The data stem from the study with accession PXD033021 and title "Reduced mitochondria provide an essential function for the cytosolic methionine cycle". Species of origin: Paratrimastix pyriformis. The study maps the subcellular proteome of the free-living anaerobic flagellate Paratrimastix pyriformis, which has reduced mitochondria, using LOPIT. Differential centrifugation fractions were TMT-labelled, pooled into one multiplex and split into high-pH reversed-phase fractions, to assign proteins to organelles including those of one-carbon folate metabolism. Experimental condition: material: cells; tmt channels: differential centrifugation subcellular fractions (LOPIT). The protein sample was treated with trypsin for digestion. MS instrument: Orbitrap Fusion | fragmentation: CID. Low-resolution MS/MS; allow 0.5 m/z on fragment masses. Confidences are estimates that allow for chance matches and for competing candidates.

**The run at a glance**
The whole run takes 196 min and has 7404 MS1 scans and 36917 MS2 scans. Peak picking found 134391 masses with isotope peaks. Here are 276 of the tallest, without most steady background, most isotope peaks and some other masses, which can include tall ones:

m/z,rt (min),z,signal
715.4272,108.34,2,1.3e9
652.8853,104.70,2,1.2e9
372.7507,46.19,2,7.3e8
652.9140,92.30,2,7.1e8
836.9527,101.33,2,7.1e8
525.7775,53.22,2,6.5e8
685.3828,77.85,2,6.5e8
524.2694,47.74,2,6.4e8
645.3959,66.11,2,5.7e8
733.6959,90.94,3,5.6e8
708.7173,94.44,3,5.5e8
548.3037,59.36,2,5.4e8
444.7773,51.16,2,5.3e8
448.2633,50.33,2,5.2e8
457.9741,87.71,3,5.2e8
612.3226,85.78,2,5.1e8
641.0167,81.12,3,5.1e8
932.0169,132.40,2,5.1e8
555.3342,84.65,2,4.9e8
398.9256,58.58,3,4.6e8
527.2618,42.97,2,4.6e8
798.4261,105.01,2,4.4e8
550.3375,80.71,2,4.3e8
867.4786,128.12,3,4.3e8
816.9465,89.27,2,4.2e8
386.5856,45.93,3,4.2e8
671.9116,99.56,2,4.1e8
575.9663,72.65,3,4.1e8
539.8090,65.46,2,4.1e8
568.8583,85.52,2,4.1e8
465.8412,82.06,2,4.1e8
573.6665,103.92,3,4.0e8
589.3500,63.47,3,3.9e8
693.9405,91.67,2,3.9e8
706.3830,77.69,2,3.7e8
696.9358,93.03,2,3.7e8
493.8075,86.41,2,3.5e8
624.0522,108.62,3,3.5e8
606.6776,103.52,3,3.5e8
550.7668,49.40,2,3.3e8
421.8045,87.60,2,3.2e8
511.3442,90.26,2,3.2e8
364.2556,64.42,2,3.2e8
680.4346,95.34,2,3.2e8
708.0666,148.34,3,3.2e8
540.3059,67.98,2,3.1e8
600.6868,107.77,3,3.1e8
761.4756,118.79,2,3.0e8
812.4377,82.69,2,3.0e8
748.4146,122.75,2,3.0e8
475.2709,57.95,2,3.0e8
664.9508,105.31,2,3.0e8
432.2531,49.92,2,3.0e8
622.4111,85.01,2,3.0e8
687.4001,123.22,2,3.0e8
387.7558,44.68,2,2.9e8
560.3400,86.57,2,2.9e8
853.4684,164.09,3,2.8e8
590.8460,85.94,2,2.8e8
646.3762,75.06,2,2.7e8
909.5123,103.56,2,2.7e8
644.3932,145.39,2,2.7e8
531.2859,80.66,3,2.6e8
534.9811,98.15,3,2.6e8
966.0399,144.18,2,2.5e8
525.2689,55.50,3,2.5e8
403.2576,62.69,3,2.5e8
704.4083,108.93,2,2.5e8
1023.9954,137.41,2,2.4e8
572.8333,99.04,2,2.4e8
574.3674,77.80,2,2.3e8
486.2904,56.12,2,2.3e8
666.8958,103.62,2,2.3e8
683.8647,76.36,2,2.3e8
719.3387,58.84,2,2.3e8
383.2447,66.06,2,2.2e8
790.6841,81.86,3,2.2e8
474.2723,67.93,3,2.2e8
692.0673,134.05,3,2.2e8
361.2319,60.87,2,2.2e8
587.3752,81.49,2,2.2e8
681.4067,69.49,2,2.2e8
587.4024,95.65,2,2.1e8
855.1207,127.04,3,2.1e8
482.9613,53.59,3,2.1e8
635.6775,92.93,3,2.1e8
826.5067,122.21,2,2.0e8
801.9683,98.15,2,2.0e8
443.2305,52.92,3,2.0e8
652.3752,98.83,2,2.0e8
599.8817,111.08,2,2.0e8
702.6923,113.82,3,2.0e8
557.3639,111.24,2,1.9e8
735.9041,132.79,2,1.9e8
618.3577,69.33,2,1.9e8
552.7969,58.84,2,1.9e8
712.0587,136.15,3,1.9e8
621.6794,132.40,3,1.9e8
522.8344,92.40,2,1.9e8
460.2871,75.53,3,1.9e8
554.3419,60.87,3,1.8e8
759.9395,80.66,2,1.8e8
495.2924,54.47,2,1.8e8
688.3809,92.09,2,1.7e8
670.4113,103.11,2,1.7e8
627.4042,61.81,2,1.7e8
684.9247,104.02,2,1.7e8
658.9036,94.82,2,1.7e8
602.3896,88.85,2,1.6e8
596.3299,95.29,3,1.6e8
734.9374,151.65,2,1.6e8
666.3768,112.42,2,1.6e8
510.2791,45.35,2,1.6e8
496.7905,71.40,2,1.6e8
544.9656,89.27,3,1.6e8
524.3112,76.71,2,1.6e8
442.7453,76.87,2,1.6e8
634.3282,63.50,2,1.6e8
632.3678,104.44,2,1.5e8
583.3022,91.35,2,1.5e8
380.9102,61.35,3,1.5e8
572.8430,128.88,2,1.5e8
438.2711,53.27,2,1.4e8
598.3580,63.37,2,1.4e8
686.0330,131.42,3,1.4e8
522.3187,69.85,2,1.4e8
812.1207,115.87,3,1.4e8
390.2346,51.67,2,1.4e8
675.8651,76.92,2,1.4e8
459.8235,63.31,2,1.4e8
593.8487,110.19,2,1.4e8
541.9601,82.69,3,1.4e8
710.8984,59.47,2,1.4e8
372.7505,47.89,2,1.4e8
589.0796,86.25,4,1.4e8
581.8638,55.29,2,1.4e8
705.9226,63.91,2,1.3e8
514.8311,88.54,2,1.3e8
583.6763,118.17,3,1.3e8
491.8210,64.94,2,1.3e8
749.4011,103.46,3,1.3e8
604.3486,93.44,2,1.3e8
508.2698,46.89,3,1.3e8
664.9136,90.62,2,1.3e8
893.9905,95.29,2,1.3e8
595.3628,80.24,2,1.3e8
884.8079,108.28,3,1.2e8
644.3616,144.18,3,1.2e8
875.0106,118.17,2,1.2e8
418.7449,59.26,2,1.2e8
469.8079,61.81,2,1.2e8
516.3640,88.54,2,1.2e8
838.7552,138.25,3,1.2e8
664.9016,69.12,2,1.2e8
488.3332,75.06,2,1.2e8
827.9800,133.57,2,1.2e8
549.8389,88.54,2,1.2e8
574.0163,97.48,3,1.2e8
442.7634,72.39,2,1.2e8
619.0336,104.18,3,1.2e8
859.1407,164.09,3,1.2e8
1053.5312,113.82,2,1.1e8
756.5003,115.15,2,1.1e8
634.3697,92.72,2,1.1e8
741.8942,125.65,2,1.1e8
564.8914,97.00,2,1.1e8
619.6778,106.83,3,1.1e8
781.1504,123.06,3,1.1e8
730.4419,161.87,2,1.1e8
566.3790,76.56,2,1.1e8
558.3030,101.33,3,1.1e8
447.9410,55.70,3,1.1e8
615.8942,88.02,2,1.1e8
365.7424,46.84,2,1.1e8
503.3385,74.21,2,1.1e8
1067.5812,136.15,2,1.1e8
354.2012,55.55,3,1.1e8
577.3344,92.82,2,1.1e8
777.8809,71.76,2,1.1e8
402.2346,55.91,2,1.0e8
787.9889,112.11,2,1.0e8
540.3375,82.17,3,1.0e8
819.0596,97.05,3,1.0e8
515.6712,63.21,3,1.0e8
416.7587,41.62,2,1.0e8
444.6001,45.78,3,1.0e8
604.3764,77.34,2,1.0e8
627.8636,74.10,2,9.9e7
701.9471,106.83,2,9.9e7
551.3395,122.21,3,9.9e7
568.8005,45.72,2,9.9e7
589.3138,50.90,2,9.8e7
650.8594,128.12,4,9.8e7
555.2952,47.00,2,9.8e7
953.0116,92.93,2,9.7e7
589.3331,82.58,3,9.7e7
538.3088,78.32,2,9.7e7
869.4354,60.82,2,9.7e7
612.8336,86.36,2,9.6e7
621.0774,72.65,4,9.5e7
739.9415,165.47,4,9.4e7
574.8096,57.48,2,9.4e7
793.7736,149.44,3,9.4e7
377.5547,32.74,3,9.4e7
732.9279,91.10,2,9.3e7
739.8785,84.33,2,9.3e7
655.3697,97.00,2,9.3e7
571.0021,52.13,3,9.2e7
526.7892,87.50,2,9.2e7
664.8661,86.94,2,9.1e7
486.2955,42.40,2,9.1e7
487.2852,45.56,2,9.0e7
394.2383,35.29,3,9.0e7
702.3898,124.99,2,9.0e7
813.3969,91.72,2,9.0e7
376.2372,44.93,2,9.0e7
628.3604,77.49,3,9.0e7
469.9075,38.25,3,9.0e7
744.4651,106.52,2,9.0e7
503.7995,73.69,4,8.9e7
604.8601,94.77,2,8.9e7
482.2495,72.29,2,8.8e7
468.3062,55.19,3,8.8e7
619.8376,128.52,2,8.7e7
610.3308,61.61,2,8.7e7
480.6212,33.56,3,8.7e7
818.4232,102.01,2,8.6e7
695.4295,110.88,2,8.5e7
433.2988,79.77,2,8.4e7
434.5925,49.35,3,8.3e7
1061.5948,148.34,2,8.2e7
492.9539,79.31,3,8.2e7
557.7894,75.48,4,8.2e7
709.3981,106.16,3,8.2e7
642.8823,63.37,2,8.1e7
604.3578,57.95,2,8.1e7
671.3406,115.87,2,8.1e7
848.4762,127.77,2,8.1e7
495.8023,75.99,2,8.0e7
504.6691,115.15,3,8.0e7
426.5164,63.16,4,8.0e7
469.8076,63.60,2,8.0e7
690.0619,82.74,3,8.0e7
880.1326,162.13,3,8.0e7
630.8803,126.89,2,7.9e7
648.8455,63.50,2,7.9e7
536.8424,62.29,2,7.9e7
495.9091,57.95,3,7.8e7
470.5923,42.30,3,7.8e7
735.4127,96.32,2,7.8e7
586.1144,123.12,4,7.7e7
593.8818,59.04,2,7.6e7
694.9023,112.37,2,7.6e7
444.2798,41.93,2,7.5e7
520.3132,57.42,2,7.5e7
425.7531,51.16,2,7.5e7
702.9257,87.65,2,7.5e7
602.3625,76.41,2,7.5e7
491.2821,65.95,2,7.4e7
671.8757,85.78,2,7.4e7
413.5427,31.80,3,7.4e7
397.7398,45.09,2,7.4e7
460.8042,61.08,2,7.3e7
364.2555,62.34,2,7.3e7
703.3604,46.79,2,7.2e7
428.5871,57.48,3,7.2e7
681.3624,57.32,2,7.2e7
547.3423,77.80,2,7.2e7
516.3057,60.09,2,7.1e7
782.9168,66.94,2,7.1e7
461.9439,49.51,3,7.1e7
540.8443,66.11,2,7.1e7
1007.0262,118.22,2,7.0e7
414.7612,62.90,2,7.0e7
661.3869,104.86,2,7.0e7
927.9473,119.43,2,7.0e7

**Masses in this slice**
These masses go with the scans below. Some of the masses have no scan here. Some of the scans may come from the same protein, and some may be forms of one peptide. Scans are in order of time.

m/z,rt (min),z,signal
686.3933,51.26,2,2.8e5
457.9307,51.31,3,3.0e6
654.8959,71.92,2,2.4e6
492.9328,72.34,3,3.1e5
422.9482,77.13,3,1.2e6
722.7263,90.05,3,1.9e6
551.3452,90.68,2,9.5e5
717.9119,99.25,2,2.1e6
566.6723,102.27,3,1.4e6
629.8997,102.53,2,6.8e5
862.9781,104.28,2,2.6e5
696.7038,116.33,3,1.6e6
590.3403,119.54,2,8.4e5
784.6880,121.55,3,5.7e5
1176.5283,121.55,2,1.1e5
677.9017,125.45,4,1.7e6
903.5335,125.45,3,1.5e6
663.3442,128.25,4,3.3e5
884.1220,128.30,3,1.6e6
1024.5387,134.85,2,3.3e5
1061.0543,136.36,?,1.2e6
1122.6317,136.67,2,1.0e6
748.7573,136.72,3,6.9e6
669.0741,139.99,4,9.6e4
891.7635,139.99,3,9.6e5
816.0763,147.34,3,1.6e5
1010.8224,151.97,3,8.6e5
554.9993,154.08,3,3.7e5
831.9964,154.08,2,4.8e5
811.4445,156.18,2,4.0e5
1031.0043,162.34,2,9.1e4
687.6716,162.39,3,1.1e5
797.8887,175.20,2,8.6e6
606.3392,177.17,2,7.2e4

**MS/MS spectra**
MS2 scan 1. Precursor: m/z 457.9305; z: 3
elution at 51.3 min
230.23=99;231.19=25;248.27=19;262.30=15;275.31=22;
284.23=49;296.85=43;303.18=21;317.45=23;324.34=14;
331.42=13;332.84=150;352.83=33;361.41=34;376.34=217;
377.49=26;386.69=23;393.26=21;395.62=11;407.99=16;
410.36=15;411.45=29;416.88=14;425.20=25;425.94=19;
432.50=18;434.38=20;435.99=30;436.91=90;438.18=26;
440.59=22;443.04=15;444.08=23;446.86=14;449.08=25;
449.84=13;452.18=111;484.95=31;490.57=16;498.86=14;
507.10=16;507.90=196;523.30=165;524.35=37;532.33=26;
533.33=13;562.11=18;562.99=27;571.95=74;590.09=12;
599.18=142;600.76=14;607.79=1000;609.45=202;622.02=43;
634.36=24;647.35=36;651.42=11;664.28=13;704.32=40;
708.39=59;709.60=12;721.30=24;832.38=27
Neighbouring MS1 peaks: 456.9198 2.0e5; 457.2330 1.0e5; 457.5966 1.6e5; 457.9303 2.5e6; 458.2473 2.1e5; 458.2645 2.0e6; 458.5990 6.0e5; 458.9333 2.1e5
Fragment assignments: 376.34 y1 +K[TMT6plex]; 523.30 y2 +F; 708.39 y4 +GQ; 393.26 b1 +[TMT6plex]-Y; 332.84 b3^2 +RD; 721.30 b4 +G; 361.41 b4^2; 425.20 b5^2 +Q; 634.36 y3-NH3; 532.33 b2-NH3; 647.35 b3-NH3; 452.18 precursor-H2O^3; 377.49 y1 iso1; 524.35 y2 iso1
Plausible peptides:
1) [TMT6plex]-YRDGQFK[TMT6plex]: confident
Source protein: Ras-related small GTPase (PAPYR_9381, A0ABQ8UCN6)

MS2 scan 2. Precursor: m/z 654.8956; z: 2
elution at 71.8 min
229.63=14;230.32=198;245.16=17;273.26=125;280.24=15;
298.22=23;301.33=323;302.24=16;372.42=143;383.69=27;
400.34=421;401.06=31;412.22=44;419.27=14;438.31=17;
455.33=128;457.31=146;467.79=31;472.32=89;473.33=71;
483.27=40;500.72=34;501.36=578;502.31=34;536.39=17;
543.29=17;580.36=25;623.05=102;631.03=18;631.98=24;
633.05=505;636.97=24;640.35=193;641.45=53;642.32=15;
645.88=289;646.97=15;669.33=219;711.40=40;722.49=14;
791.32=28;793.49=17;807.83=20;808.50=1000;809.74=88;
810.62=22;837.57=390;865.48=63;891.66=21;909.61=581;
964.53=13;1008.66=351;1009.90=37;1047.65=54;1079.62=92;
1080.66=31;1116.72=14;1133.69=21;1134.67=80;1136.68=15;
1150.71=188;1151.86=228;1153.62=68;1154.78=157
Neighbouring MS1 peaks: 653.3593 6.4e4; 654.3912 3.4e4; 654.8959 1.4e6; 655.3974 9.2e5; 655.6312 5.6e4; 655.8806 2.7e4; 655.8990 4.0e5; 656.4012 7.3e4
Fragment assignments: 472.32 y4; 640.35 y6 +PA; 711.40 y7 +A; 808.50 y8 +P; 909.61 y9 +T; 1008.66 y10 +V; 301.33 b1 +[TMT6plex]-A; 400.34 b2 +V; 501.36 b3 +T; 669.33 b5 +PA; 837.57 b7 +PA; 1047.65 b9 +PL; 1134.67 b10 +S; 891.66 y9-H2O; 483.27 b3-H2O; 580.36 b4-H2O; 1116.72 b10-H2O; 273.26 a1; 372.42 a2; 455.33 y4-NH3 or y9^2; 645.88 precursor-H2O^2; 502.31 b3 iso1
Plausible peptides:
1) [TMT6plex]-AVTPAPAPLSR: confident
Source protein: Riboflavin transporter 2 (PAPYR_1688, A0ABQ8US73)

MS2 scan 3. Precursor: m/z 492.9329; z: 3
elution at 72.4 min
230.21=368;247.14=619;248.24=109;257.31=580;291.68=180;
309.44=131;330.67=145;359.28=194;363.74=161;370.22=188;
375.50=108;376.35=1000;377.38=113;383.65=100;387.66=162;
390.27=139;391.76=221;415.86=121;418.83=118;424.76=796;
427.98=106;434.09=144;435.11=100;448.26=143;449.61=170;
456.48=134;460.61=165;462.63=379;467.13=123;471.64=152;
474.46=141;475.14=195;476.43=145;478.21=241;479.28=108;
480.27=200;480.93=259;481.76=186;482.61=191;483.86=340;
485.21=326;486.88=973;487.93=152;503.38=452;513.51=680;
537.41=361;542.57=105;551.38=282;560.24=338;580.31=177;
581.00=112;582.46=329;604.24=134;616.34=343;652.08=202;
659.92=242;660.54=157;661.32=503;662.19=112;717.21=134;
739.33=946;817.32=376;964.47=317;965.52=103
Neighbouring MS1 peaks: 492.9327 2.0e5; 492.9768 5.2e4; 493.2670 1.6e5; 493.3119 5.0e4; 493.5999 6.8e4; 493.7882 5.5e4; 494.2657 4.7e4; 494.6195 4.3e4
Fragment assignments: 376.35 y1 +K[TMT6plex]; 513.51 y2 +H; 257.31 y2^2; 660.54 y3 +F; 390.27 b1 +[TMT6plex]-C[Carbamidomethyl]; 503.38 b2 +L; 817.32 b5 +PC[Carbamidomethyl]G; 964.47 b6 +F; 551.38 b7^2 +H; 359.28 y4^2 or y1-NH3; 377.38 y1 iso1; 965.52 b6 iso1
Plausible peptides:
1) [TMT6plex]-C[Carbamidomethyl]LPC[Carbamidomethyl]GFHK[TMT6plex]: likely
Source protein: Vesicle-fusing ATPase (PAPYR_7015, A0ABQ8UGM4), if the peptide is right

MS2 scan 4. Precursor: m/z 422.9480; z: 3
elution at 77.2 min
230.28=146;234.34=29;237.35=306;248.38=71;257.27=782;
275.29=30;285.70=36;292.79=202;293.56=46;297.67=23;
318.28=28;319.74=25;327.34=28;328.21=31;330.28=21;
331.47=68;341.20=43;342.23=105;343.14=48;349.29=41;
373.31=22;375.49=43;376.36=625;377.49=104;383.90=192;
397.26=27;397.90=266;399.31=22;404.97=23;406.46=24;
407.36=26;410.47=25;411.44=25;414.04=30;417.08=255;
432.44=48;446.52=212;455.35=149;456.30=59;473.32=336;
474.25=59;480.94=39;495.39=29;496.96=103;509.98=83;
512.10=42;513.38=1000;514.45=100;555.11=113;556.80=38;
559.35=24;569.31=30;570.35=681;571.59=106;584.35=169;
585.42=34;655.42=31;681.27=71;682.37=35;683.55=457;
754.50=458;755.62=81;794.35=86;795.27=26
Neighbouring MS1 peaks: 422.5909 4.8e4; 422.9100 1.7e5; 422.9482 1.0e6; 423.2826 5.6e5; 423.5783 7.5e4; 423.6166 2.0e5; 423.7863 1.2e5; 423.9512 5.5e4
Fragment assignments: 376.36 y1 +K[TMT6plex]; 513.38 y2 +H; 257.27 y2^2; 584.35 y3 +A; 292.79 y3^2; 349.29 y4^2 +I; 570.35 b3 +[TMT6plex]-LIN; 683.55 b4 +I; 342.23 b4^2; 754.50 b5 +A; 446.52 b6^2 +H; 495.39 y2-H2O; 417.08 precursor-H2O^3; 377.49 y1 iso1; 514.45 y2 iso1; 585.42 y3 iso1; 755.62 b5 iso1
Plausible peptides:
1) [TMT6plex]-LINIAHK[TMT6plex]: confident
Source protein: Lysosomal alpha-mannosidase (PAPYR_630, A0ABQ8UYI2)

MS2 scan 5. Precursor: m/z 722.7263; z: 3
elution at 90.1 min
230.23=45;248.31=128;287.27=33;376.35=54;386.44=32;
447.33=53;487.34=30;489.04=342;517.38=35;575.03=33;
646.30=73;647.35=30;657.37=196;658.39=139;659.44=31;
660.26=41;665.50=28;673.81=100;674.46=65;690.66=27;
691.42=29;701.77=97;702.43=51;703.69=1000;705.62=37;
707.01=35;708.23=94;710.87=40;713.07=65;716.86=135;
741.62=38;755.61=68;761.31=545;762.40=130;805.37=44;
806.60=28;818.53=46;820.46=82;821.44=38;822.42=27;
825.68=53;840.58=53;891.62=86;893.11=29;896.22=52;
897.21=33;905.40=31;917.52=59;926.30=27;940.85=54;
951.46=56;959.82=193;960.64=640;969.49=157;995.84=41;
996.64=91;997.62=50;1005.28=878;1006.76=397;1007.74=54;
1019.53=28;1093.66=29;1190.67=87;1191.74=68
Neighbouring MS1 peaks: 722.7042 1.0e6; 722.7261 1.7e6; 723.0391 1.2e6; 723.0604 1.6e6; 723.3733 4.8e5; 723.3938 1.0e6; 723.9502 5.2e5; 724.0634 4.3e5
Fragment assignments: 376.35 y1 +K[TMT6plex]; 447.33 y2 +A; 657.37 y4 +PL; 820.46 y5 +Y; 489.04 y6^2 +R; 575.03 y8^2 +GD; 703.69 y11^2 +GVT; 287.27 b1 +[TMT6plex]-G; 517.38 b3 +VM; 646.30 b4 +E; 761.31 b5 +D; 917.52 b7 +GV; 1190.67 b10 +TGD; 673.81 b11^2 +R; 716.86 precursor-H2O^3; 647.35 b4 iso1; 762.40 b5 iso1; 821.44 y5 iso1; 1191.74 b10 iso1
Plausible peptides:
1) [TMT6plex]-GVMEDGVTGDRYPLAK[TMT6plex]: confident
Source protein: Transmembrane protein (PAPYR_1683, A0ABQ8US67)

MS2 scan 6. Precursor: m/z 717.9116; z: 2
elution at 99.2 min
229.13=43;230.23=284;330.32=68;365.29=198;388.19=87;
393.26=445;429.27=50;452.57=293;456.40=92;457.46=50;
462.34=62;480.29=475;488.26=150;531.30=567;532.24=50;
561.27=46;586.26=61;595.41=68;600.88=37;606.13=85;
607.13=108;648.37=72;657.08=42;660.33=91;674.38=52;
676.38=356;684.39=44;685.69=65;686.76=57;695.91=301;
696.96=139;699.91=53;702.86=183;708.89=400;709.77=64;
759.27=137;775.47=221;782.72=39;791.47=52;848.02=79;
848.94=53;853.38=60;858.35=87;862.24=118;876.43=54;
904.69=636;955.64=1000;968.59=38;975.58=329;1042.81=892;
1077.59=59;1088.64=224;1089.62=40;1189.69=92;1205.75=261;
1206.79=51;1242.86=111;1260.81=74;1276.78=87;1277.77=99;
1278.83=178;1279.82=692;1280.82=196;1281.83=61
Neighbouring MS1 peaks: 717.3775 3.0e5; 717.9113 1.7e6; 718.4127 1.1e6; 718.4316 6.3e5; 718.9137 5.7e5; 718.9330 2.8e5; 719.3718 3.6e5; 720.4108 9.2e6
Fragment assignments: 531.30 y5; 660.33 y6 +E; 955.64 y9 +PVV; 1042.81 y10 +S; 393.26 b1 +[TMT6plex]-Y; 480.29 b2 +S; 676.38 b4 +PV; 775.47 b5 +V; 904.69 b6 +E; 975.58 b7 +A; 1088.64 b8 +I; 1189.69 b9 +T; 1260.81 b10 +A; 229.13 y2-NH3; 462.34 b2-H2O; 1242.86 b10-H2O; 365.29 a1; 648.37 a4; 876.43 a6; 708.89 precursor-H2O^2; 532.24 y5 iso1; 1089.62 b8 iso1
Plausible peptides:
1) [TMT6plex]-YSPVVEAITAR: confident
Source protein: Vesicle-fusing ATPase (PAPYR_7015, A0ABQ8UGM4)

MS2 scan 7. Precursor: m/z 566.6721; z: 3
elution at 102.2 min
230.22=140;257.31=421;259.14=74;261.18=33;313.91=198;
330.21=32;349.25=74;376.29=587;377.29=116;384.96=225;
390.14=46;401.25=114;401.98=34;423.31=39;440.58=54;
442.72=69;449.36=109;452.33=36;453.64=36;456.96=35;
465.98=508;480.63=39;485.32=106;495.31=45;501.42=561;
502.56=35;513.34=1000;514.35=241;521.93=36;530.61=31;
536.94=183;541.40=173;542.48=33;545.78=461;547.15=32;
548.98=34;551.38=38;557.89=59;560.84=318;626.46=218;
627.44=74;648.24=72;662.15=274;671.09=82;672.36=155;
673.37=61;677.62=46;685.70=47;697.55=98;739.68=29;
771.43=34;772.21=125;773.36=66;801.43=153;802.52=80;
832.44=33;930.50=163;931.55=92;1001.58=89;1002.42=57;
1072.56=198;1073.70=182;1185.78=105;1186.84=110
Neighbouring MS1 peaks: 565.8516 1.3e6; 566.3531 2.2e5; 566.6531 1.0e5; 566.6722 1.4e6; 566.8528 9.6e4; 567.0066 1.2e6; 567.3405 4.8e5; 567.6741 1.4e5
Fragment assignments: 376.29 y1 +K[TMT6plex]; 513.34 y2 +H; 626.46 y3 +L; 313.91 y3^2; 697.55 y4 +A; 349.25 y4^2; 384.96 y5^2 +A; 449.36 y6^2 +E; 541.40 b3 +[TMT6plex]-VLV; 672.36 b4 +M; 801.43 b5 +E; 401.25 b5^2; 930.50 b6 +E; 465.98 b6^2; 1001.58 b7 +A; 501.42 b7^2; 1072.56 b8 +A; 536.94 b8^2; 1185.78 b9 +L; 662.15 b10^2 +H; 495.31 y2-H2O; 257.31 y2^2 or y5^3; 560.84 precursor-H2O^3; 377.29 y1 iso1; 514.35 y2 iso1; 542.48 b3 iso1; 627.44 y3 iso1; 673.37 b4 iso1; 802.52 b5 iso1; 931.55 b6 iso1; 1002.42 b7 iso1
Plausible peptides:
1) [TMT6plex]-VLVMEEAALHK[TMT6plex]: confident
Source protein: Vesicle-fusing ATPase (PAPYR_7015, A0ABQ8UGM4)

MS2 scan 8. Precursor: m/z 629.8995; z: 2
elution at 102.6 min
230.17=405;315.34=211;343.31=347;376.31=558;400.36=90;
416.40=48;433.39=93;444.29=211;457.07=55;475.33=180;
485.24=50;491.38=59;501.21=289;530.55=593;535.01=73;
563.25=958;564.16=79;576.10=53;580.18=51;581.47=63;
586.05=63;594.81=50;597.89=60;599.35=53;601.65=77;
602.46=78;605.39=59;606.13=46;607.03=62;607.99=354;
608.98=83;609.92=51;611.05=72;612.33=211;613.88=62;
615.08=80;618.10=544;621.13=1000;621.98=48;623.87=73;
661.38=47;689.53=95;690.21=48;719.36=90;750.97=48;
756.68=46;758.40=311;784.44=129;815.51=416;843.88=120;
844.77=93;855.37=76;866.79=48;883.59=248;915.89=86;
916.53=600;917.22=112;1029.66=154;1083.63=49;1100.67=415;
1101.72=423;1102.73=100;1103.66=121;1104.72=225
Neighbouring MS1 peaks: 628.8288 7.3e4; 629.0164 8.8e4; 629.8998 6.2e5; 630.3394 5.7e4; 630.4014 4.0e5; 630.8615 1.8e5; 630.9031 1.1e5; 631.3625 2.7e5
Fragment assignments: 376.31 y1 +K[TMT6plex]; 475.33 y2 +V; 661.38 y3 +W; 758.40 y4 +P; 815.51 y5 +G; 916.53 y6 +T; 343.31 b1 +[TMT6plex]-L; 444.29 b2 +T; 501.21 b3 +G; 784.44 b5 +PW; 883.59 b6 +V; 315.34 a1; 416.40 a2; 621.13 precursor-H2O^2
Plausible peptides:
1) [TMT6plex]-LTGPWVK[TMT6plex]: confident
Source protein: Threonine aldolase (PAPYR_2515, A0ABQ8USL0)

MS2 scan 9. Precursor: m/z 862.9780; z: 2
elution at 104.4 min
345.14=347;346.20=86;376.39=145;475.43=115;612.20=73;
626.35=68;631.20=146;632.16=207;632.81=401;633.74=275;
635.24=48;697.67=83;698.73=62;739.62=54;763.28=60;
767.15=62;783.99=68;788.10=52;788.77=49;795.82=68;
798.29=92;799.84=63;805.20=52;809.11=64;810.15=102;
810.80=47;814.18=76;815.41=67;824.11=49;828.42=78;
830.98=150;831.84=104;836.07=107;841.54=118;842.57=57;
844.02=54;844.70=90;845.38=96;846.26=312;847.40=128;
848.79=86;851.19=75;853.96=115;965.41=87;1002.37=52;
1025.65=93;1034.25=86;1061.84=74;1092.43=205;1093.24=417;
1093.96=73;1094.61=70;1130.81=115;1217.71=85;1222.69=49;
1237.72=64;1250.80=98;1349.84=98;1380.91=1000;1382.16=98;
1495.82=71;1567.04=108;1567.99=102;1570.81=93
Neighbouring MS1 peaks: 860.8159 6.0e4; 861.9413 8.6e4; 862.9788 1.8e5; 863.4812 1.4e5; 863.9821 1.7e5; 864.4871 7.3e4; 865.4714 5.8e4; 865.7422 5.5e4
Fragment assignments: 376.39 y1 +K[TMT6plex]; 475.43 y2 +V; 1130.81 y9; 1217.71 y10 +S; 1380.91 y11 +Y; 345.14 b1 +[TMT6plex]-N[Deamidated]; 1094.61 b8; 1250.80 b10 +GV; 1349.84 b11 +V; 1222.69 a10; 853.96 precursor-H2O^2
Plausible peptides:
1) [TMT6plex]-N[Deamidated]YSGAELEGVVK[TMT6plex]: probable
2) [TMT6plex]-N[Deamidated]YSGAEIEGVVK[TMT6plex]: unlikely
These differ only by I and L, which have the same mass.
Source protein: Vesicle-fusing ATPase (PAPYR_7015, A0ABQ8UGM4)

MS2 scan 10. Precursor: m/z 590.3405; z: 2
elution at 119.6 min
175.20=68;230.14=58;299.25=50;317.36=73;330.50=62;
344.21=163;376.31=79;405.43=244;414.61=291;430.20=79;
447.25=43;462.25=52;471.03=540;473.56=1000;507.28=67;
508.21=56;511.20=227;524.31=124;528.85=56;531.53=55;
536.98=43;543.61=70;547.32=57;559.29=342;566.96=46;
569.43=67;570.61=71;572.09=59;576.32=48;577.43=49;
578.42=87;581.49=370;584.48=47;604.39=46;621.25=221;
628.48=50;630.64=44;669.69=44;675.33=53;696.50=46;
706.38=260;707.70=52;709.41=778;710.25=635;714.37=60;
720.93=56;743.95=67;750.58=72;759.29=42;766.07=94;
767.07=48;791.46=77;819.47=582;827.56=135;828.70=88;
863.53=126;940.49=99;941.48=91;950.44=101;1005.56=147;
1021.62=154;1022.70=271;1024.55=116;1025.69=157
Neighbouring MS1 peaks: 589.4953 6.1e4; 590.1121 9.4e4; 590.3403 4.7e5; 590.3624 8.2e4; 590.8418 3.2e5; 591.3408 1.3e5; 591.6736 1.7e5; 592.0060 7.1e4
Fragment assignments: 175.20 y1 +R; 621.25 y4 +FIW; 863.53 y6 +LE; 430.20 b2 +[TMT6plex]-SL; 559.29 b3 +E; 706.38 b4 +F; 819.47 b5 +I; 1005.56 b6 +W; 344.21 y2-NH3; 604.39 y4-NH3; 791.46 a5; 581.49 precursor-H2O^2
Plausible peptides:
1) [TMT6plex]-SLEFIWR: confident
Source protein: Lysosomal alpha-mannosidase (PAPYR_630, A0ABQ8UYI2)

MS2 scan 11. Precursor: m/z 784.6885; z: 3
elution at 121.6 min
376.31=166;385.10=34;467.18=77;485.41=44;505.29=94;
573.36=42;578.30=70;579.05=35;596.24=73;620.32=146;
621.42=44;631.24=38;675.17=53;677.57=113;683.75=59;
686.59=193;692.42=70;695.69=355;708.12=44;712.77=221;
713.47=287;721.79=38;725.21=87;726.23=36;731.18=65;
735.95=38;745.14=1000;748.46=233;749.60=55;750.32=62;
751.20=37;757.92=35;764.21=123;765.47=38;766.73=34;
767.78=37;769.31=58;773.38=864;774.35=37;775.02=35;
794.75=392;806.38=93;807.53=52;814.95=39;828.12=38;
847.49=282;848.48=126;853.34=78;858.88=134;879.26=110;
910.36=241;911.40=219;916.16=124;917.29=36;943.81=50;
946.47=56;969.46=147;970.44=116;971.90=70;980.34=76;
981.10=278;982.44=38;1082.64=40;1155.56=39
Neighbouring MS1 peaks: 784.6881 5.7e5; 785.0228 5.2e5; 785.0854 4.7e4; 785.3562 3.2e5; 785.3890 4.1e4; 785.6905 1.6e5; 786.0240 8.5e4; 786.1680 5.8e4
Fragment assignments: 467.18 y3 +YER; 596.24 y4 +E; 725.21 y5 +E; 853.34 y6 +Q; 910.36 y7 +G; 692.42 y11^2; 773.38 y12^2 +Y; 806.38 b5; 969.46 b6 +Y; 1155.56 b7 +W; 686.59 b9^2 +DT; 721.79 b10^2 +A; 750.32 b11^2 +G; 879.26 b13^2 +QE; 677.57 b9-H2O^2; 712.77 b10-H2O^2; 726.23 y5 iso1; 807.53 b5 iso1
Plausible peptides:
1) [TMT6plex]-SMNIMYWDTAGQEEYER: confident
Source protein: Ras-related small GTPase (PAPYR_9381, A0ABQ8UCN6)

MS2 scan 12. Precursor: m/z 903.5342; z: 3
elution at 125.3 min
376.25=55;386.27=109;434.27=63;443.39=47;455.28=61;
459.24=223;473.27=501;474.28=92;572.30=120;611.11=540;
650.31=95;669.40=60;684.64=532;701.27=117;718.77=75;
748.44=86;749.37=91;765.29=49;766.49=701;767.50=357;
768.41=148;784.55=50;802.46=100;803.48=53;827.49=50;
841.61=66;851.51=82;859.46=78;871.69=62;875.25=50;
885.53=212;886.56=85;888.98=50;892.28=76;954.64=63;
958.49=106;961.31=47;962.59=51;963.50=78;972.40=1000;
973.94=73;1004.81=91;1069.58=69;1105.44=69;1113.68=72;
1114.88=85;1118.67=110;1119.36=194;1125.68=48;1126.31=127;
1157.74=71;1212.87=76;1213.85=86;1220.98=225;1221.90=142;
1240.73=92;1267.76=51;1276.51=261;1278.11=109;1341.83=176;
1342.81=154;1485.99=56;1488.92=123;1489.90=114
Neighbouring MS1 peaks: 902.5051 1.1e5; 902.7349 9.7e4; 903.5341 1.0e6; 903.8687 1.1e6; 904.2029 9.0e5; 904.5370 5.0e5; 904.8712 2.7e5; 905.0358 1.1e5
Fragment assignments: 376.25 y1 +K[TMT6plex]; 473.27 y2 +P; 669.40 y4 +PV; 766.49 y5 +P; 1220.98 y7 +PK[TMT6plex]; 611.11 y7^2; 684.64 y8^2 +F; 1004.81 y14^2; 1125.68 y16^2 +LE; 459.24 b2 +[TMT6plex]-ND; 701.27 b4 +LE; 802.46 b5 +T; 1113.68 b8 +TPL; 1341.83 b10 +VE; 1488.92 b11 +F; 972.40 b13^2 +PK[TMT6plex]; 1118.67 b16^2 +PPV; 455.28 y2-H2O; 748.44 y5-H2O; 885.53 b6-H2O; 572.30 y3 or b3; 749.37 y9^2 or y5-NH3; 474.28 y2 iso1; 767.50 y5 iso1; 803.48 b5 iso1; 886.56 b6-H2O iso1; 1221.90 y7 iso1; 1342.81 b10 iso1; 1489.90 b11 iso1
Plausible peptides:
1) [TMT6plex]-NDLETTPLVEFPK[TMT6plex]PPVPK[TMT6plex]: confident
Source protein: Major facilitator superfamily permease (PAPYR_4441, A0ABQ8UKE4)

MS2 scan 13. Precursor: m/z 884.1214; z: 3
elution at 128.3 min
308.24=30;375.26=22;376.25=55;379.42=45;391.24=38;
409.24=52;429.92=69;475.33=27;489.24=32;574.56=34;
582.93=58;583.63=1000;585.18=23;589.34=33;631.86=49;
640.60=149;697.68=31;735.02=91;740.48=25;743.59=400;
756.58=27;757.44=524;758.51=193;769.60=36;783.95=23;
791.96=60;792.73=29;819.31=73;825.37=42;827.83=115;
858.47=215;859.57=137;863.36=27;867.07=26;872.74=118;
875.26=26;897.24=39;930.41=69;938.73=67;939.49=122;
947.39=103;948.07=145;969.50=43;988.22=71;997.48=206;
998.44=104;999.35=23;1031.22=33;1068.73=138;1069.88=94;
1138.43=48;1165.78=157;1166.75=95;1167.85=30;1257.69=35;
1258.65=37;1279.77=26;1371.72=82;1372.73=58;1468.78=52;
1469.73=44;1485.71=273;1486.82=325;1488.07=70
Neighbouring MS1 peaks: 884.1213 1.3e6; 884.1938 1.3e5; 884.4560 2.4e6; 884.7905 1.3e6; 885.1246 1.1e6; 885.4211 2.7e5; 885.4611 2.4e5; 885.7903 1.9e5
Fragment assignments: 376.25 y1 +K[TMT6plex]; 475.33 y2 +V; 589.34 y3 +N; 757.44 y5 +PA; 379.42 y5^2; 858.47 y6 +T; 429.92 y6^2; 1068.73 y8 +PI; 1165.78 y9 +P; 583.63 y9^2; 1279.77 y10 +N; 640.60 y10^2; 697.68 y11^2 +N; 827.83 y13^2 +PY; 825.37 b5; 997.48 b7 +GD; 1257.69 b9 +PY; 1371.72 b10 +N; 1485.71 b11 +N; 743.59 b11^2; 791.96 b12^2 +P; 947.39 b15^2 +PIT; 740.48 y5-NH3; 758.51 y5 iso1; 859.57 y6 iso1; 998.44 b7 iso1; 1069.88 y8 iso1; 1166.75 y9 iso1; 1372.73 b10 iso1
Plausible peptides:
1) [TMT6plex]-GFDFEGDPYNNPPITPANVK[TMT6plex]: confident
Source protein: Lysosomal alpha-mannosidase (PAPYR_630, A0ABQ8UYI2)

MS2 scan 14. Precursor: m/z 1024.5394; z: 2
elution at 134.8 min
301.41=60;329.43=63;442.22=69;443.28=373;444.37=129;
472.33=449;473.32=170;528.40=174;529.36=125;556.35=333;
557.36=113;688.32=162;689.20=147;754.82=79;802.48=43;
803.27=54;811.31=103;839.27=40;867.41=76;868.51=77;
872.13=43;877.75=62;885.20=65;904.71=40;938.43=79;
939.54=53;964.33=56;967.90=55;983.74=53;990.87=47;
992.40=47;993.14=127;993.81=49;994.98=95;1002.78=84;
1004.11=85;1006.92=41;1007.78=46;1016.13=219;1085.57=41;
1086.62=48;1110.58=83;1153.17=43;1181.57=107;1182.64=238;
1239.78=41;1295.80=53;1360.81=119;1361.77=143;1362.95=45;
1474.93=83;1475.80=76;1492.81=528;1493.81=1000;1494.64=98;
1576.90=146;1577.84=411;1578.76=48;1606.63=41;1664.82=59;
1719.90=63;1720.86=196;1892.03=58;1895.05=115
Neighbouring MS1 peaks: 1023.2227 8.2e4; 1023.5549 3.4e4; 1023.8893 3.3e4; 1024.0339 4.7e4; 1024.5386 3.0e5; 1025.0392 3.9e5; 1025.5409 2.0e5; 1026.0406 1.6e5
Fragment assignments: 472.33 y4; 688.32 y6 +TD; 1110.58 y9 +FC[Carbamidomethyl]D; 1181.57 y10 +A; 1492.81 y13 +PTI; 1719.90 y15 +NI; 329.43 b1 +[TMT6plex]-V; 443.28 b2 +N; 556.35 b3 +I; 867.41 b6 +PTI; 938.43 b7 +A; 1085.57 b8 +F; 1360.81 b10 +C[Carbamidomethyl]D; 1576.90 b12 +TD; 301.41 a1; 528.40 a3; 444.37 b2 iso1; 473.32 y4 iso1; 557.36 b3 iso1; 939.54 b7 iso1
Plausible peptides:
1) [TMT6plex]-VNIPTIAFC[Carbamidomethyl]DTDSPLR: confident
Source protein: Small ribosomal subunit protein uS2 (PAPYR_6278, A0ABQ8UFG5)

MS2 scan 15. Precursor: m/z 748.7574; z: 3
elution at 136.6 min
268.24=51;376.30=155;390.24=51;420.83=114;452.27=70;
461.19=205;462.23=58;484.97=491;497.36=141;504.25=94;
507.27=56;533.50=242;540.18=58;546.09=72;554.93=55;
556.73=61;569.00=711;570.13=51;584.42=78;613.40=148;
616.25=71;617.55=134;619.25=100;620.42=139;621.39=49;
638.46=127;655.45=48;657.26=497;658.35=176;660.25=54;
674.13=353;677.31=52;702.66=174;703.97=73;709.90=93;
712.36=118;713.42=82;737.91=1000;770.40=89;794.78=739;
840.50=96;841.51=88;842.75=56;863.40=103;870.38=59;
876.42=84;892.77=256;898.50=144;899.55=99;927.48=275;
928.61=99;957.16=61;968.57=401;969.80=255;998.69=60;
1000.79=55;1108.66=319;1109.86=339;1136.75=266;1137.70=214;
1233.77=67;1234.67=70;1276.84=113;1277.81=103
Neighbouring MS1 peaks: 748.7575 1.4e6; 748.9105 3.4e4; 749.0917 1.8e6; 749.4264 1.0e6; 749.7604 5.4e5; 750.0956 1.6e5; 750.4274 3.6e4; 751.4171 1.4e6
Fragment assignments: 390.24 y4; 461.19 y5 +A; 657.26 y7 +PV; 770.40 y8 +L; 841.51 y9 +A; 898.50 y10 +G; 1108.66 y12 +PI; 1276.84 y14 +PA; 497.36 b3 +[TMT6plex]-GPL; 584.42 b4 +S; 712.36 b5 +Q; 840.50 b6 +Q; 420.83 b6^2; 968.57 b7 +Q; 484.97 b7^2; 533.50 b8^2 +P; 1136.75 b9 +A; 569.00 b9^2; 1233.77 b10 +P; 617.55 b10^2; 674.13 b11^2 +I; 702.66 b12^2 +G; 737.91 b13^2 +A; 794.78 b14^2 +L; 892.77 b16^2 +PV; 462.23 y5 iso1; 658.35 y7 iso1; 899.55 y10 iso1; 1137.70 b9 iso1; 1277.81 y14 iso1
Plausible peptides:
1) [TMT6plex]-GPLSQQQPAPIGALPVAGSQV: confident
Source protein: Uncharacterized protein (PAPYR_6386, A0ABQ8UGT3)

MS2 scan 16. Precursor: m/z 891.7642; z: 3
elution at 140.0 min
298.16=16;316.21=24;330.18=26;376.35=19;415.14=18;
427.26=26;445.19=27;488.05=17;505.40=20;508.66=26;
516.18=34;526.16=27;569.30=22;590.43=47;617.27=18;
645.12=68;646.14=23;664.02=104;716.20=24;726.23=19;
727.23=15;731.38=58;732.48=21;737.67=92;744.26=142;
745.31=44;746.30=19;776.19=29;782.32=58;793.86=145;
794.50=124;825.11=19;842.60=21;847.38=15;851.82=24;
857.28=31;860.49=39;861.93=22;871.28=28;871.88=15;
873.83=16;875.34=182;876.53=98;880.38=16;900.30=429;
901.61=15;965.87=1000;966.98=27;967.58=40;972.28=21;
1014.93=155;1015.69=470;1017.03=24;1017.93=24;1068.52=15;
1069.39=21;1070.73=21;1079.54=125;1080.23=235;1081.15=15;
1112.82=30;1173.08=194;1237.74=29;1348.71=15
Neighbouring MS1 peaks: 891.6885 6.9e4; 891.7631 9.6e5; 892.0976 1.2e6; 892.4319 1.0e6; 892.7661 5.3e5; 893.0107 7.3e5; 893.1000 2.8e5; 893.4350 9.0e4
Fragment assignments: 505.40 y2 +EK[TMT6plex]; 731.38 y4 +PE; 860.49 y5 +E; 590.43 y7^2 +YR; 664.02 y8^2 +F; 737.67 y9^2 +F; 793.86 y10^2 +L; 900.30 y12^2 +PD; 965.87 y13^2 +M; 1014.93 y14^2 +V; 1079.54 y15^2 +E; 1173.08 y16^2 +W; 330.18 b3 +AEE; 516.18 b4 +W; 645.12 b5 +E; 744.26 b6 +V; 875.34 b7 +M; 857.28 b7-H2O; 1069.39 b9-H2O; 646.14 b5 iso1; 732.48 y4 iso1; 745.31 b6 iso1; 876.53 b7 iso1
Plausible peptides:
1) AEEWEVMPDLFFYREPEEK[TMT6plex]: confident
Source protein: Small ribosomal subunit protein uS2 (PAPYR_6278, A0ABQ8UFG5)

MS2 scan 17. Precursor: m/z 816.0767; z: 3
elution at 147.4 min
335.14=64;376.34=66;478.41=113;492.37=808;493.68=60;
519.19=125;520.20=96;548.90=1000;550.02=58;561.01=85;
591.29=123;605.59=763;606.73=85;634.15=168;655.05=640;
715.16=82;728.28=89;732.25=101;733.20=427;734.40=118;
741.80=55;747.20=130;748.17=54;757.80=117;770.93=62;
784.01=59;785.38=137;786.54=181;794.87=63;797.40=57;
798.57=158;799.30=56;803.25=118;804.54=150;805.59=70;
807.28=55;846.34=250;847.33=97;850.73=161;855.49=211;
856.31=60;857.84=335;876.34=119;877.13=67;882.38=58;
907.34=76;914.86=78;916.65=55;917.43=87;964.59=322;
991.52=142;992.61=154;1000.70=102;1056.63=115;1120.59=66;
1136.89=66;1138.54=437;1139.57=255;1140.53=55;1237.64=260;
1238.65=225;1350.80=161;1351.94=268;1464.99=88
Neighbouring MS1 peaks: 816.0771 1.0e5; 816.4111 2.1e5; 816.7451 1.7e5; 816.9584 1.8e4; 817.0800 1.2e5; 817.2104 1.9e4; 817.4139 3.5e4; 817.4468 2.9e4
Fragment assignments: 335.14 y2 +C[Carbamidomethyl]R; 519.19 y4 +AI; 634.15 y5 +D; 747.20 y6 +L; 876.34 y7 +E; 991.52 y8 +D; 1138.54 y9 +F; 1237.64 y10 +V; 1350.80 y11 +I; 732.25 y12^2 +L; 857.84 y14^2 +LH; 914.86 y15^2 +D; 733.20 b5; 846.34 b6 +L; 492.37 b7^2 +H; 548.90 b8^2 +L; 605.59 b9^2 +I; 655.05 b10^2 +V; 728.28 b11^2 +F; 850.73 b13^2 +DE; 964.59 b15^2 +LD; 1056.63 b17^2 +AI; 1136.89 b18^2 +C[Carbamidomethyl]; 748.17 y6 iso1; 847.33 b6 iso1; 1139.57 y9 iso1; 1238.65 y10 iso1
Plausible peptides:
1) [TMT6plex]-GDESDLHLIVFDELDAIC[Carbamidomethyl]R: confident
Source protein: Vesicle-fusing ATPase (PAPYR_7015, A0ABQ8UGM4)

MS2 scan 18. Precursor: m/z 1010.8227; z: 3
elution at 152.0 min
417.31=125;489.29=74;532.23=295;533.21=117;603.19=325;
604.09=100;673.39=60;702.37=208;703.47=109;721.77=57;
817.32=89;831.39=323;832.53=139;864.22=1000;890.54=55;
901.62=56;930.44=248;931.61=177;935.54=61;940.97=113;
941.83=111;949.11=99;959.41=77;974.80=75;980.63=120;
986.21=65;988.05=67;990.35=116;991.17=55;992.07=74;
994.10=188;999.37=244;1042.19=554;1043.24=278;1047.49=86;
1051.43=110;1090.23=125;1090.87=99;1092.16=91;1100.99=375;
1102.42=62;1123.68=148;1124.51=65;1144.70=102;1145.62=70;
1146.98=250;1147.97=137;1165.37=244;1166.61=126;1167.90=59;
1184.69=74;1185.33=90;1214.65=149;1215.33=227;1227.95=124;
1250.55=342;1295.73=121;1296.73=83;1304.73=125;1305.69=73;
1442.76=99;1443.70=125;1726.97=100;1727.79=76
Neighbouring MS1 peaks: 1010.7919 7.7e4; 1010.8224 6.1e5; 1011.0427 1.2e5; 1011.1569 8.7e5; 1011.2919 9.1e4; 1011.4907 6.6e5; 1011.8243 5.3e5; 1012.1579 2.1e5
Fragment assignments: no ion series assigned
Plausible peptides: no reliable match

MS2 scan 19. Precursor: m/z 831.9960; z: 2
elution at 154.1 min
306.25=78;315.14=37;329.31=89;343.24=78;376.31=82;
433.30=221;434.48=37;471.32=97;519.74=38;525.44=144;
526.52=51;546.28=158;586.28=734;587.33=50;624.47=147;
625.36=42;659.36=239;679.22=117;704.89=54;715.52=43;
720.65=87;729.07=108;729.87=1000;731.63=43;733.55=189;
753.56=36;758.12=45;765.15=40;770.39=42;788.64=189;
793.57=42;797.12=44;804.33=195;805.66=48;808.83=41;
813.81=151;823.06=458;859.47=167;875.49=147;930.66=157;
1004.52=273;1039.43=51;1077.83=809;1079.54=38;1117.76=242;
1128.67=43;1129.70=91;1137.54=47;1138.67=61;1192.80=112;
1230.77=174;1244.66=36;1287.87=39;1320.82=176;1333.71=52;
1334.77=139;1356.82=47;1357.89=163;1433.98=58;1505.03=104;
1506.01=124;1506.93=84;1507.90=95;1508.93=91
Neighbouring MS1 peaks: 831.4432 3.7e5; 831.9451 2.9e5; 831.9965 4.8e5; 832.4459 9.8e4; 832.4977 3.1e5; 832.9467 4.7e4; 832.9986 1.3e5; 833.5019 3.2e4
Fragment assignments: 376.31 y1 +K[TMT6plex]; 433.30 y2 +G; 546.28 y3 +L; 659.36 y4 +L; 788.64 y5 +E; 859.47 y6 +A; 930.66 y7 +A; 1077.83 y8 +F; 1192.80 y9 +D; 1320.82 y10 +Q; 343.24 b1 +[TMT6plex]-L; 471.32 b2 +Q; 586.28 b3 +D; 733.55 b4 +F; 804.33 b5 +A; 875.49 b6 +A; 1004.52 b7 +E; 1117.76 b8 +L; 1230.77 b9 +L; 1287.87 b10 +G; 770.39 y5-H2O; 715.52 b4-H2O; 315.14 a1; 823.06 precursor-H2O^2; 434.48 y2 iso1; 587.33 b3 iso1
Plausible peptides:
1) [TMT6plex]-LQDFAAELLGK[TMT6plex]: confident
Source protein: Threonine aldolase (PAPYR_2515, A0ABQ8USL0)

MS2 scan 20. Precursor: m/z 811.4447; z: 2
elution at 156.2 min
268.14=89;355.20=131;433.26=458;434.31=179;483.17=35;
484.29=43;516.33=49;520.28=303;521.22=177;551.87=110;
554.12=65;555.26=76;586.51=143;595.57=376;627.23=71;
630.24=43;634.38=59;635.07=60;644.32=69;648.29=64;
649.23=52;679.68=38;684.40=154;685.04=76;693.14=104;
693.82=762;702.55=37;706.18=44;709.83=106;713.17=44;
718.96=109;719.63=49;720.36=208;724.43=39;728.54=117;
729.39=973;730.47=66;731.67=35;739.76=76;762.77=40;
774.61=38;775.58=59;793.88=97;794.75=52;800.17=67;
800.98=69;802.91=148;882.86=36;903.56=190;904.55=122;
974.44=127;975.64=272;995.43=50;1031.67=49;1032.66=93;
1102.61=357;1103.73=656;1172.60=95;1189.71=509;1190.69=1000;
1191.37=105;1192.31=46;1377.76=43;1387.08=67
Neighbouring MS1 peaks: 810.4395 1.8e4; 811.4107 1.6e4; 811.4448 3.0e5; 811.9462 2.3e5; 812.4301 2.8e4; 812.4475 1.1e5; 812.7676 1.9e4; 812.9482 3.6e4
Fragment assignments: 433.26 y4; 520.28 y5 +S; 648.29 y7 +GA; 995.43 y10 +FEA; 774.61 b5; 903.56 b6 +E; 974.44 b7 +A; 1031.67 b8 +G; 1102.61 b9 +A; 1189.71 b10 +S; 630.24 y7-H2O; 1172.60 b10-NH3; 434.31 y4 iso1; 904.55 b6 iso1
Plausible peptides:
1) [TMT6plex]-VGQIFEAGASPVAF: confident
Source protein: R3H domain protein (PAPYR_5680, A0ABQ8UMC2)

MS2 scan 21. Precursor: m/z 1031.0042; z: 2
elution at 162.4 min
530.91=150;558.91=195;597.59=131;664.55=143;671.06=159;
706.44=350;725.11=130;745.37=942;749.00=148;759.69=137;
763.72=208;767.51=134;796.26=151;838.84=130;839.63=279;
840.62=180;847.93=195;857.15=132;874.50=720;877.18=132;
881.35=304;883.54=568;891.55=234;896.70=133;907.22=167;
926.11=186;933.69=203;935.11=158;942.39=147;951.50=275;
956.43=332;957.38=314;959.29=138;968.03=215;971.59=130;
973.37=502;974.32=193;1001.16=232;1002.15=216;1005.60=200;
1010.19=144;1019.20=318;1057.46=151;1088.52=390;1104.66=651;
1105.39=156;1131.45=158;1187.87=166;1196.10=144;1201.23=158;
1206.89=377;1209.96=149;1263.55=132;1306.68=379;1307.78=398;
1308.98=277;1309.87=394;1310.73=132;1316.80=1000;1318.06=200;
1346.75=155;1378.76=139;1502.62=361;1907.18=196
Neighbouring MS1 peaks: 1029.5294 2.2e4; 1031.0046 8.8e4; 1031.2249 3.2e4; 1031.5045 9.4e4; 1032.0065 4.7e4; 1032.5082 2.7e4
Fragment assignments: 1088.52 y8; 1316.80 y10 +EV; 1502.62 y11 +W; 881.35 y13^2 +EE; 874.50 b5; 973.37 b6 +V; 1104.66 b7 +M; 745.37 y5 or b4; 974.32 b6 iso1
Plausible peptides:
1) [TMT6plex]-AEEWEVMPDLFFYR: confident
Source protein: Small ribosomal subunit protein uS2 (PAPYR_6278, A0ABQ8UFG5)

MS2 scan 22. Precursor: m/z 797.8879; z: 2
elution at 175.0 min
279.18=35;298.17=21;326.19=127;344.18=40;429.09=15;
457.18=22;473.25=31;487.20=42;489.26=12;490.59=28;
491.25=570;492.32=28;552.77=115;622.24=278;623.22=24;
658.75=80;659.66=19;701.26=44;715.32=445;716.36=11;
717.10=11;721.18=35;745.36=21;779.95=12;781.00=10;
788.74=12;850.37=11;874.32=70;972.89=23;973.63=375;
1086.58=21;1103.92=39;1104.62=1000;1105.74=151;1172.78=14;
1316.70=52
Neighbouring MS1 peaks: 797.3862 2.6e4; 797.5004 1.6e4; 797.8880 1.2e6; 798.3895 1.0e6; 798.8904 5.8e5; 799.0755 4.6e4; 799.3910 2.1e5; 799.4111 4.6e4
Against scan 21, this peptide measures about 466.23 Da lighter. Shared peaks include scan 21's b5, b6 and b7. Shifted by that mass: scan 21's y8 to 622.24 (y5 here).
Fragment assignments: 279.18 y2 +LF; 491.25 y4 +PD; 622.24 y5 +M; 721.18 y6 +V; 745.36 b4; 874.32 b5 +E; 973.63 b6 +V; 1104.62 b7 +M; 1316.70 b9 +PD; 473.25 y4-H2O; 1086.58 b7-H2O; 492.32 y4 iso1; 623.22 y5 iso1; 1105.74 b7 iso1
Plausible peptides:
1) [TMT6plex]-AEEWEVMPDLF: confident
Source protein: Small ribosomal subunit protein uS2 (PAPYR_6278, A0ABQ8UFG5)

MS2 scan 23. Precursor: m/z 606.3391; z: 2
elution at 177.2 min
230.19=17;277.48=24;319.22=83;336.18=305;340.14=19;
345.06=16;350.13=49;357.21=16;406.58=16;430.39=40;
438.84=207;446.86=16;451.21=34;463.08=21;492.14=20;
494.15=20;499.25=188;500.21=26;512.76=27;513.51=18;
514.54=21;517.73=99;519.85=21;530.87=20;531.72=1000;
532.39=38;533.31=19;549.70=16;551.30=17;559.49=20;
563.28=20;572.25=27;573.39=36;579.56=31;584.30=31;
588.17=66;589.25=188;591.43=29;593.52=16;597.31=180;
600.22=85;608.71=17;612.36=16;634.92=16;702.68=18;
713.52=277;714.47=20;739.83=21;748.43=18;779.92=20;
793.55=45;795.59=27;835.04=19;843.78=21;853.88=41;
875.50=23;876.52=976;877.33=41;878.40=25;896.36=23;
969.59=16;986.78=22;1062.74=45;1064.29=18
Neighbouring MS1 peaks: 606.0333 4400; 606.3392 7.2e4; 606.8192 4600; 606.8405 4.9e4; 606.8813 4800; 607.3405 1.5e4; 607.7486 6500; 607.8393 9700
Fragment assignments: 336.18 y2 +WM; 499.25 y3 +Y; 430.39 b2 +[TMT6plex]-SI; 713.52 b5 +GLL; 876.52 b6 +Y; 1062.74 b7 +W; 319.22 y2-NH3; 597.31 precursor-H2O^2; 500.21 y3 iso1; 714.47 b5 iso1; 877.33 b6 iso1
Plausible peptides:
1) [TMT6plex]-SIGLLYWM: confident
Source protein: Small ribosomal subunit protein uS2 (PAPYR_6278, A0ABQ8UFG5)

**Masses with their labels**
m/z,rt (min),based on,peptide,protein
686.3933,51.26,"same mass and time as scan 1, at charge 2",[TMT6plex]-YRDGQFK[TMT6plex],Ras-related small GTPase (A0ABQ8UCN6)
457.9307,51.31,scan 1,[TMT6plex]-YRDGQFK[TMT6plex],Ras-related small GTPase (A0ABQ8UCN6)
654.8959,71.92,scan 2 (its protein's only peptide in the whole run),[TMT6plex]-AVTPAPAPLSR,Riboflavin transporter 2 (A0ABQ8US73) (rests on one peptide)
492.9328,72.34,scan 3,[TMT6plex]-C[Carbamidomethyl]LPC[Carbamidomethyl]GFHK[TMT6plex] (uncertain),"Vesicle-fusing ATPase (A0ABQ8UGM4), if the peptide is right"
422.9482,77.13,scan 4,[TMT6plex]-LINIAHK[TMT6plex],Lysosomal alpha-mannosidase (A0ABQ8UYI2)
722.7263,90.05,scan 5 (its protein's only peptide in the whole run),[TMT6plex]-GVMEDGVTGDRYPLAK[TMT6plex],Transmembrane protein (A0ABQ8US67) (rests on one peptide)
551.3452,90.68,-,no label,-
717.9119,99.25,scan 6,[TMT6plex]-YSPVVEAITAR,Vesicle-fusing ATPase (A0ABQ8UGM4)
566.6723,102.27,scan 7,[TMT6plex]-VLVMEEAALHK[TMT6plex],Vesicle-fusing ATPase (A0ABQ8UGM4)
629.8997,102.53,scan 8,[TMT6plex]-LTGPWVK[TMT6plex],Threonine aldolase (A0ABQ8USL0)
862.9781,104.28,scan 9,[TMT6plex]-N[Deamidated]YSGAELEGVVK[TMT6plex],Vesicle-fusing ATPase (A0ABQ8UGM4)
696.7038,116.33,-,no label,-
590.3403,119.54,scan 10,[TMT6plex]-SLEFIWR,Lysosomal alpha-mannosidase (A0ABQ8UYI2)
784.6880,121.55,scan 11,[TMT6plex]-SMNIMYWDTAGQEEYER,Ras-related small GTPase (A0ABQ8UCN6)
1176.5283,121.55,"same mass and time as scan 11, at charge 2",[TMT6plex]-SMNIMYWDTAGQEEYER,Ras-related small GTPase (A0ABQ8UCN6)
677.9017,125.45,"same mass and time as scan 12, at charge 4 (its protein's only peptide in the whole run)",[TMT6plex]-NDLETTPLVEFPK[TMT6plex]PPVPK[TMT6plex],Major facilitator superfamily permease (A0ABQ8UKE4) (rests on one peptide)
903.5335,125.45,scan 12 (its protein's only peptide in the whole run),[TMT6plex]-NDLETTPLVEFPK[TMT6plex]PPVPK[TMT6plex],Major facilitator superfamily permease (A0ABQ8UKE4) (rests on one peptide)
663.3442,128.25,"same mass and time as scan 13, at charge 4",[TMT6plex]-GFDFEGDPYNNPPITPANVK[TMT6plex],Lysosomal alpha-mannosidase (A0ABQ8UYI2)
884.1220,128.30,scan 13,[TMT6plex]-GFDFEGDPYNNPPITPANVK[TMT6plex],Lysosomal alpha-mannosidase (A0ABQ8UYI2)
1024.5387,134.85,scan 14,[TMT6plex]-VNIPTIAFC[Carbamidomethyl]DTDSPLR,Small ribosomal subunit protein uS2 (A0ABQ8UFG5)
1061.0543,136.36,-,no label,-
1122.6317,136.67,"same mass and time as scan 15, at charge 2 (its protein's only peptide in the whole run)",[TMT6plex]-GPLSQQQPAPIGALPVAGSQV,Uncharacterized protein (A0ABQ8UGT3) (rests on one peptide)
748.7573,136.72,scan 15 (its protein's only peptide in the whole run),[TMT6plex]-GPLSQQQPAPIGALPVAGSQV,Uncharacterized protein (A0ABQ8UGT3) (rests on one peptide)
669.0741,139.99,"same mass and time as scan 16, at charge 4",AEEWEVMPDLFFYREPEEK[TMT6plex],Small ribosomal subunit protein uS2 (A0ABQ8UFG5)
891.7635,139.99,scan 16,AEEWEVMPDLFFYREPEEK[TMT6plex],Small ribosomal subunit protein uS2 (A0ABQ8UFG5)
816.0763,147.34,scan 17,[TMT6plex]-GDESDLHLIVFDELDAIC[Carbamidomethyl]R,Vesicle-fusing ATPase (A0ABQ8UGM4)
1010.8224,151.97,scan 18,no label,-
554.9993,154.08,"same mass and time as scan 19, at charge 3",[TMT6plex]-LQDFAAELLGK[TMT6plex],Threonine aldolase (A0ABQ8USL0)
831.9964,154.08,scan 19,[TMT6plex]-LQDFAAELLGK[TMT6plex],Threonine aldolase (A0ABQ8USL0)
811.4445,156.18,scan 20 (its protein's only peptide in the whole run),[TMT6plex]-VGQIFEAGASPVAF,R3H domain protein (A0ABQ8UMC2) (rests on one peptide)
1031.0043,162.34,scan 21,[TMT6plex]-AEEWEVMPDLFFYR,Small ribosomal subunit protein uS2 (A0ABQ8UFG5)
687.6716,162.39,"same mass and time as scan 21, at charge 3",[TMT6plex]-AEEWEVMPDLFFYR,Small ribosomal subunit protein uS2 (A0ABQ8UFG5)
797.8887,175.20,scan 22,[TMT6plex]-AEEWEVMPDLF,Small ribosomal subunit protein uS2 (A0ABQ8UFG5)
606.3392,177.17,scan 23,[TMT6plex]-SIGLLYWM,Small ribosomal subunit protein uS2 (A0ABQ8UFG5)

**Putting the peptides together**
- Scans 1 and 11: 2 peptides of Ras-related small GTPase (PAPYR_9381, A0ABQ8UCN6). These scans cover residues 26-32 and 53-69 of its 223 residues.
- Scans 4, 10 and 13: 3 peptides of Lysosomal alpha-mannosidase (PAPYR_630, A0ABQ8UYI2). These scans cover residues 211-217, 245-264 and 571-577 of its 1001 residues.
- Scans 6, 7, 9 and 17: 4 peptides of Vesicle-fusing ATPase (PAPYR_7015, A0ABQ8UGM4). These scans cover residues 107-117, 314-332, 457-468 and 539-549 of its 845 residues. Scan 3 may belong here too.
- Scans 8 and 19: 2 peptides of Threonine aldolase (PAPYR_2515, A0ABQ8USL0). These scans cover residues 262-268 and 376-386 of its 686 residues.
- Scans 14, 16, 21, 22 and 23: 5 peptides of Small ribosomal subunit protein uS2 (PAPYR_6278, A0ABQ8UFG5). These scans cover residues 451-466, 481-488 and 503-521 of its 589 residues.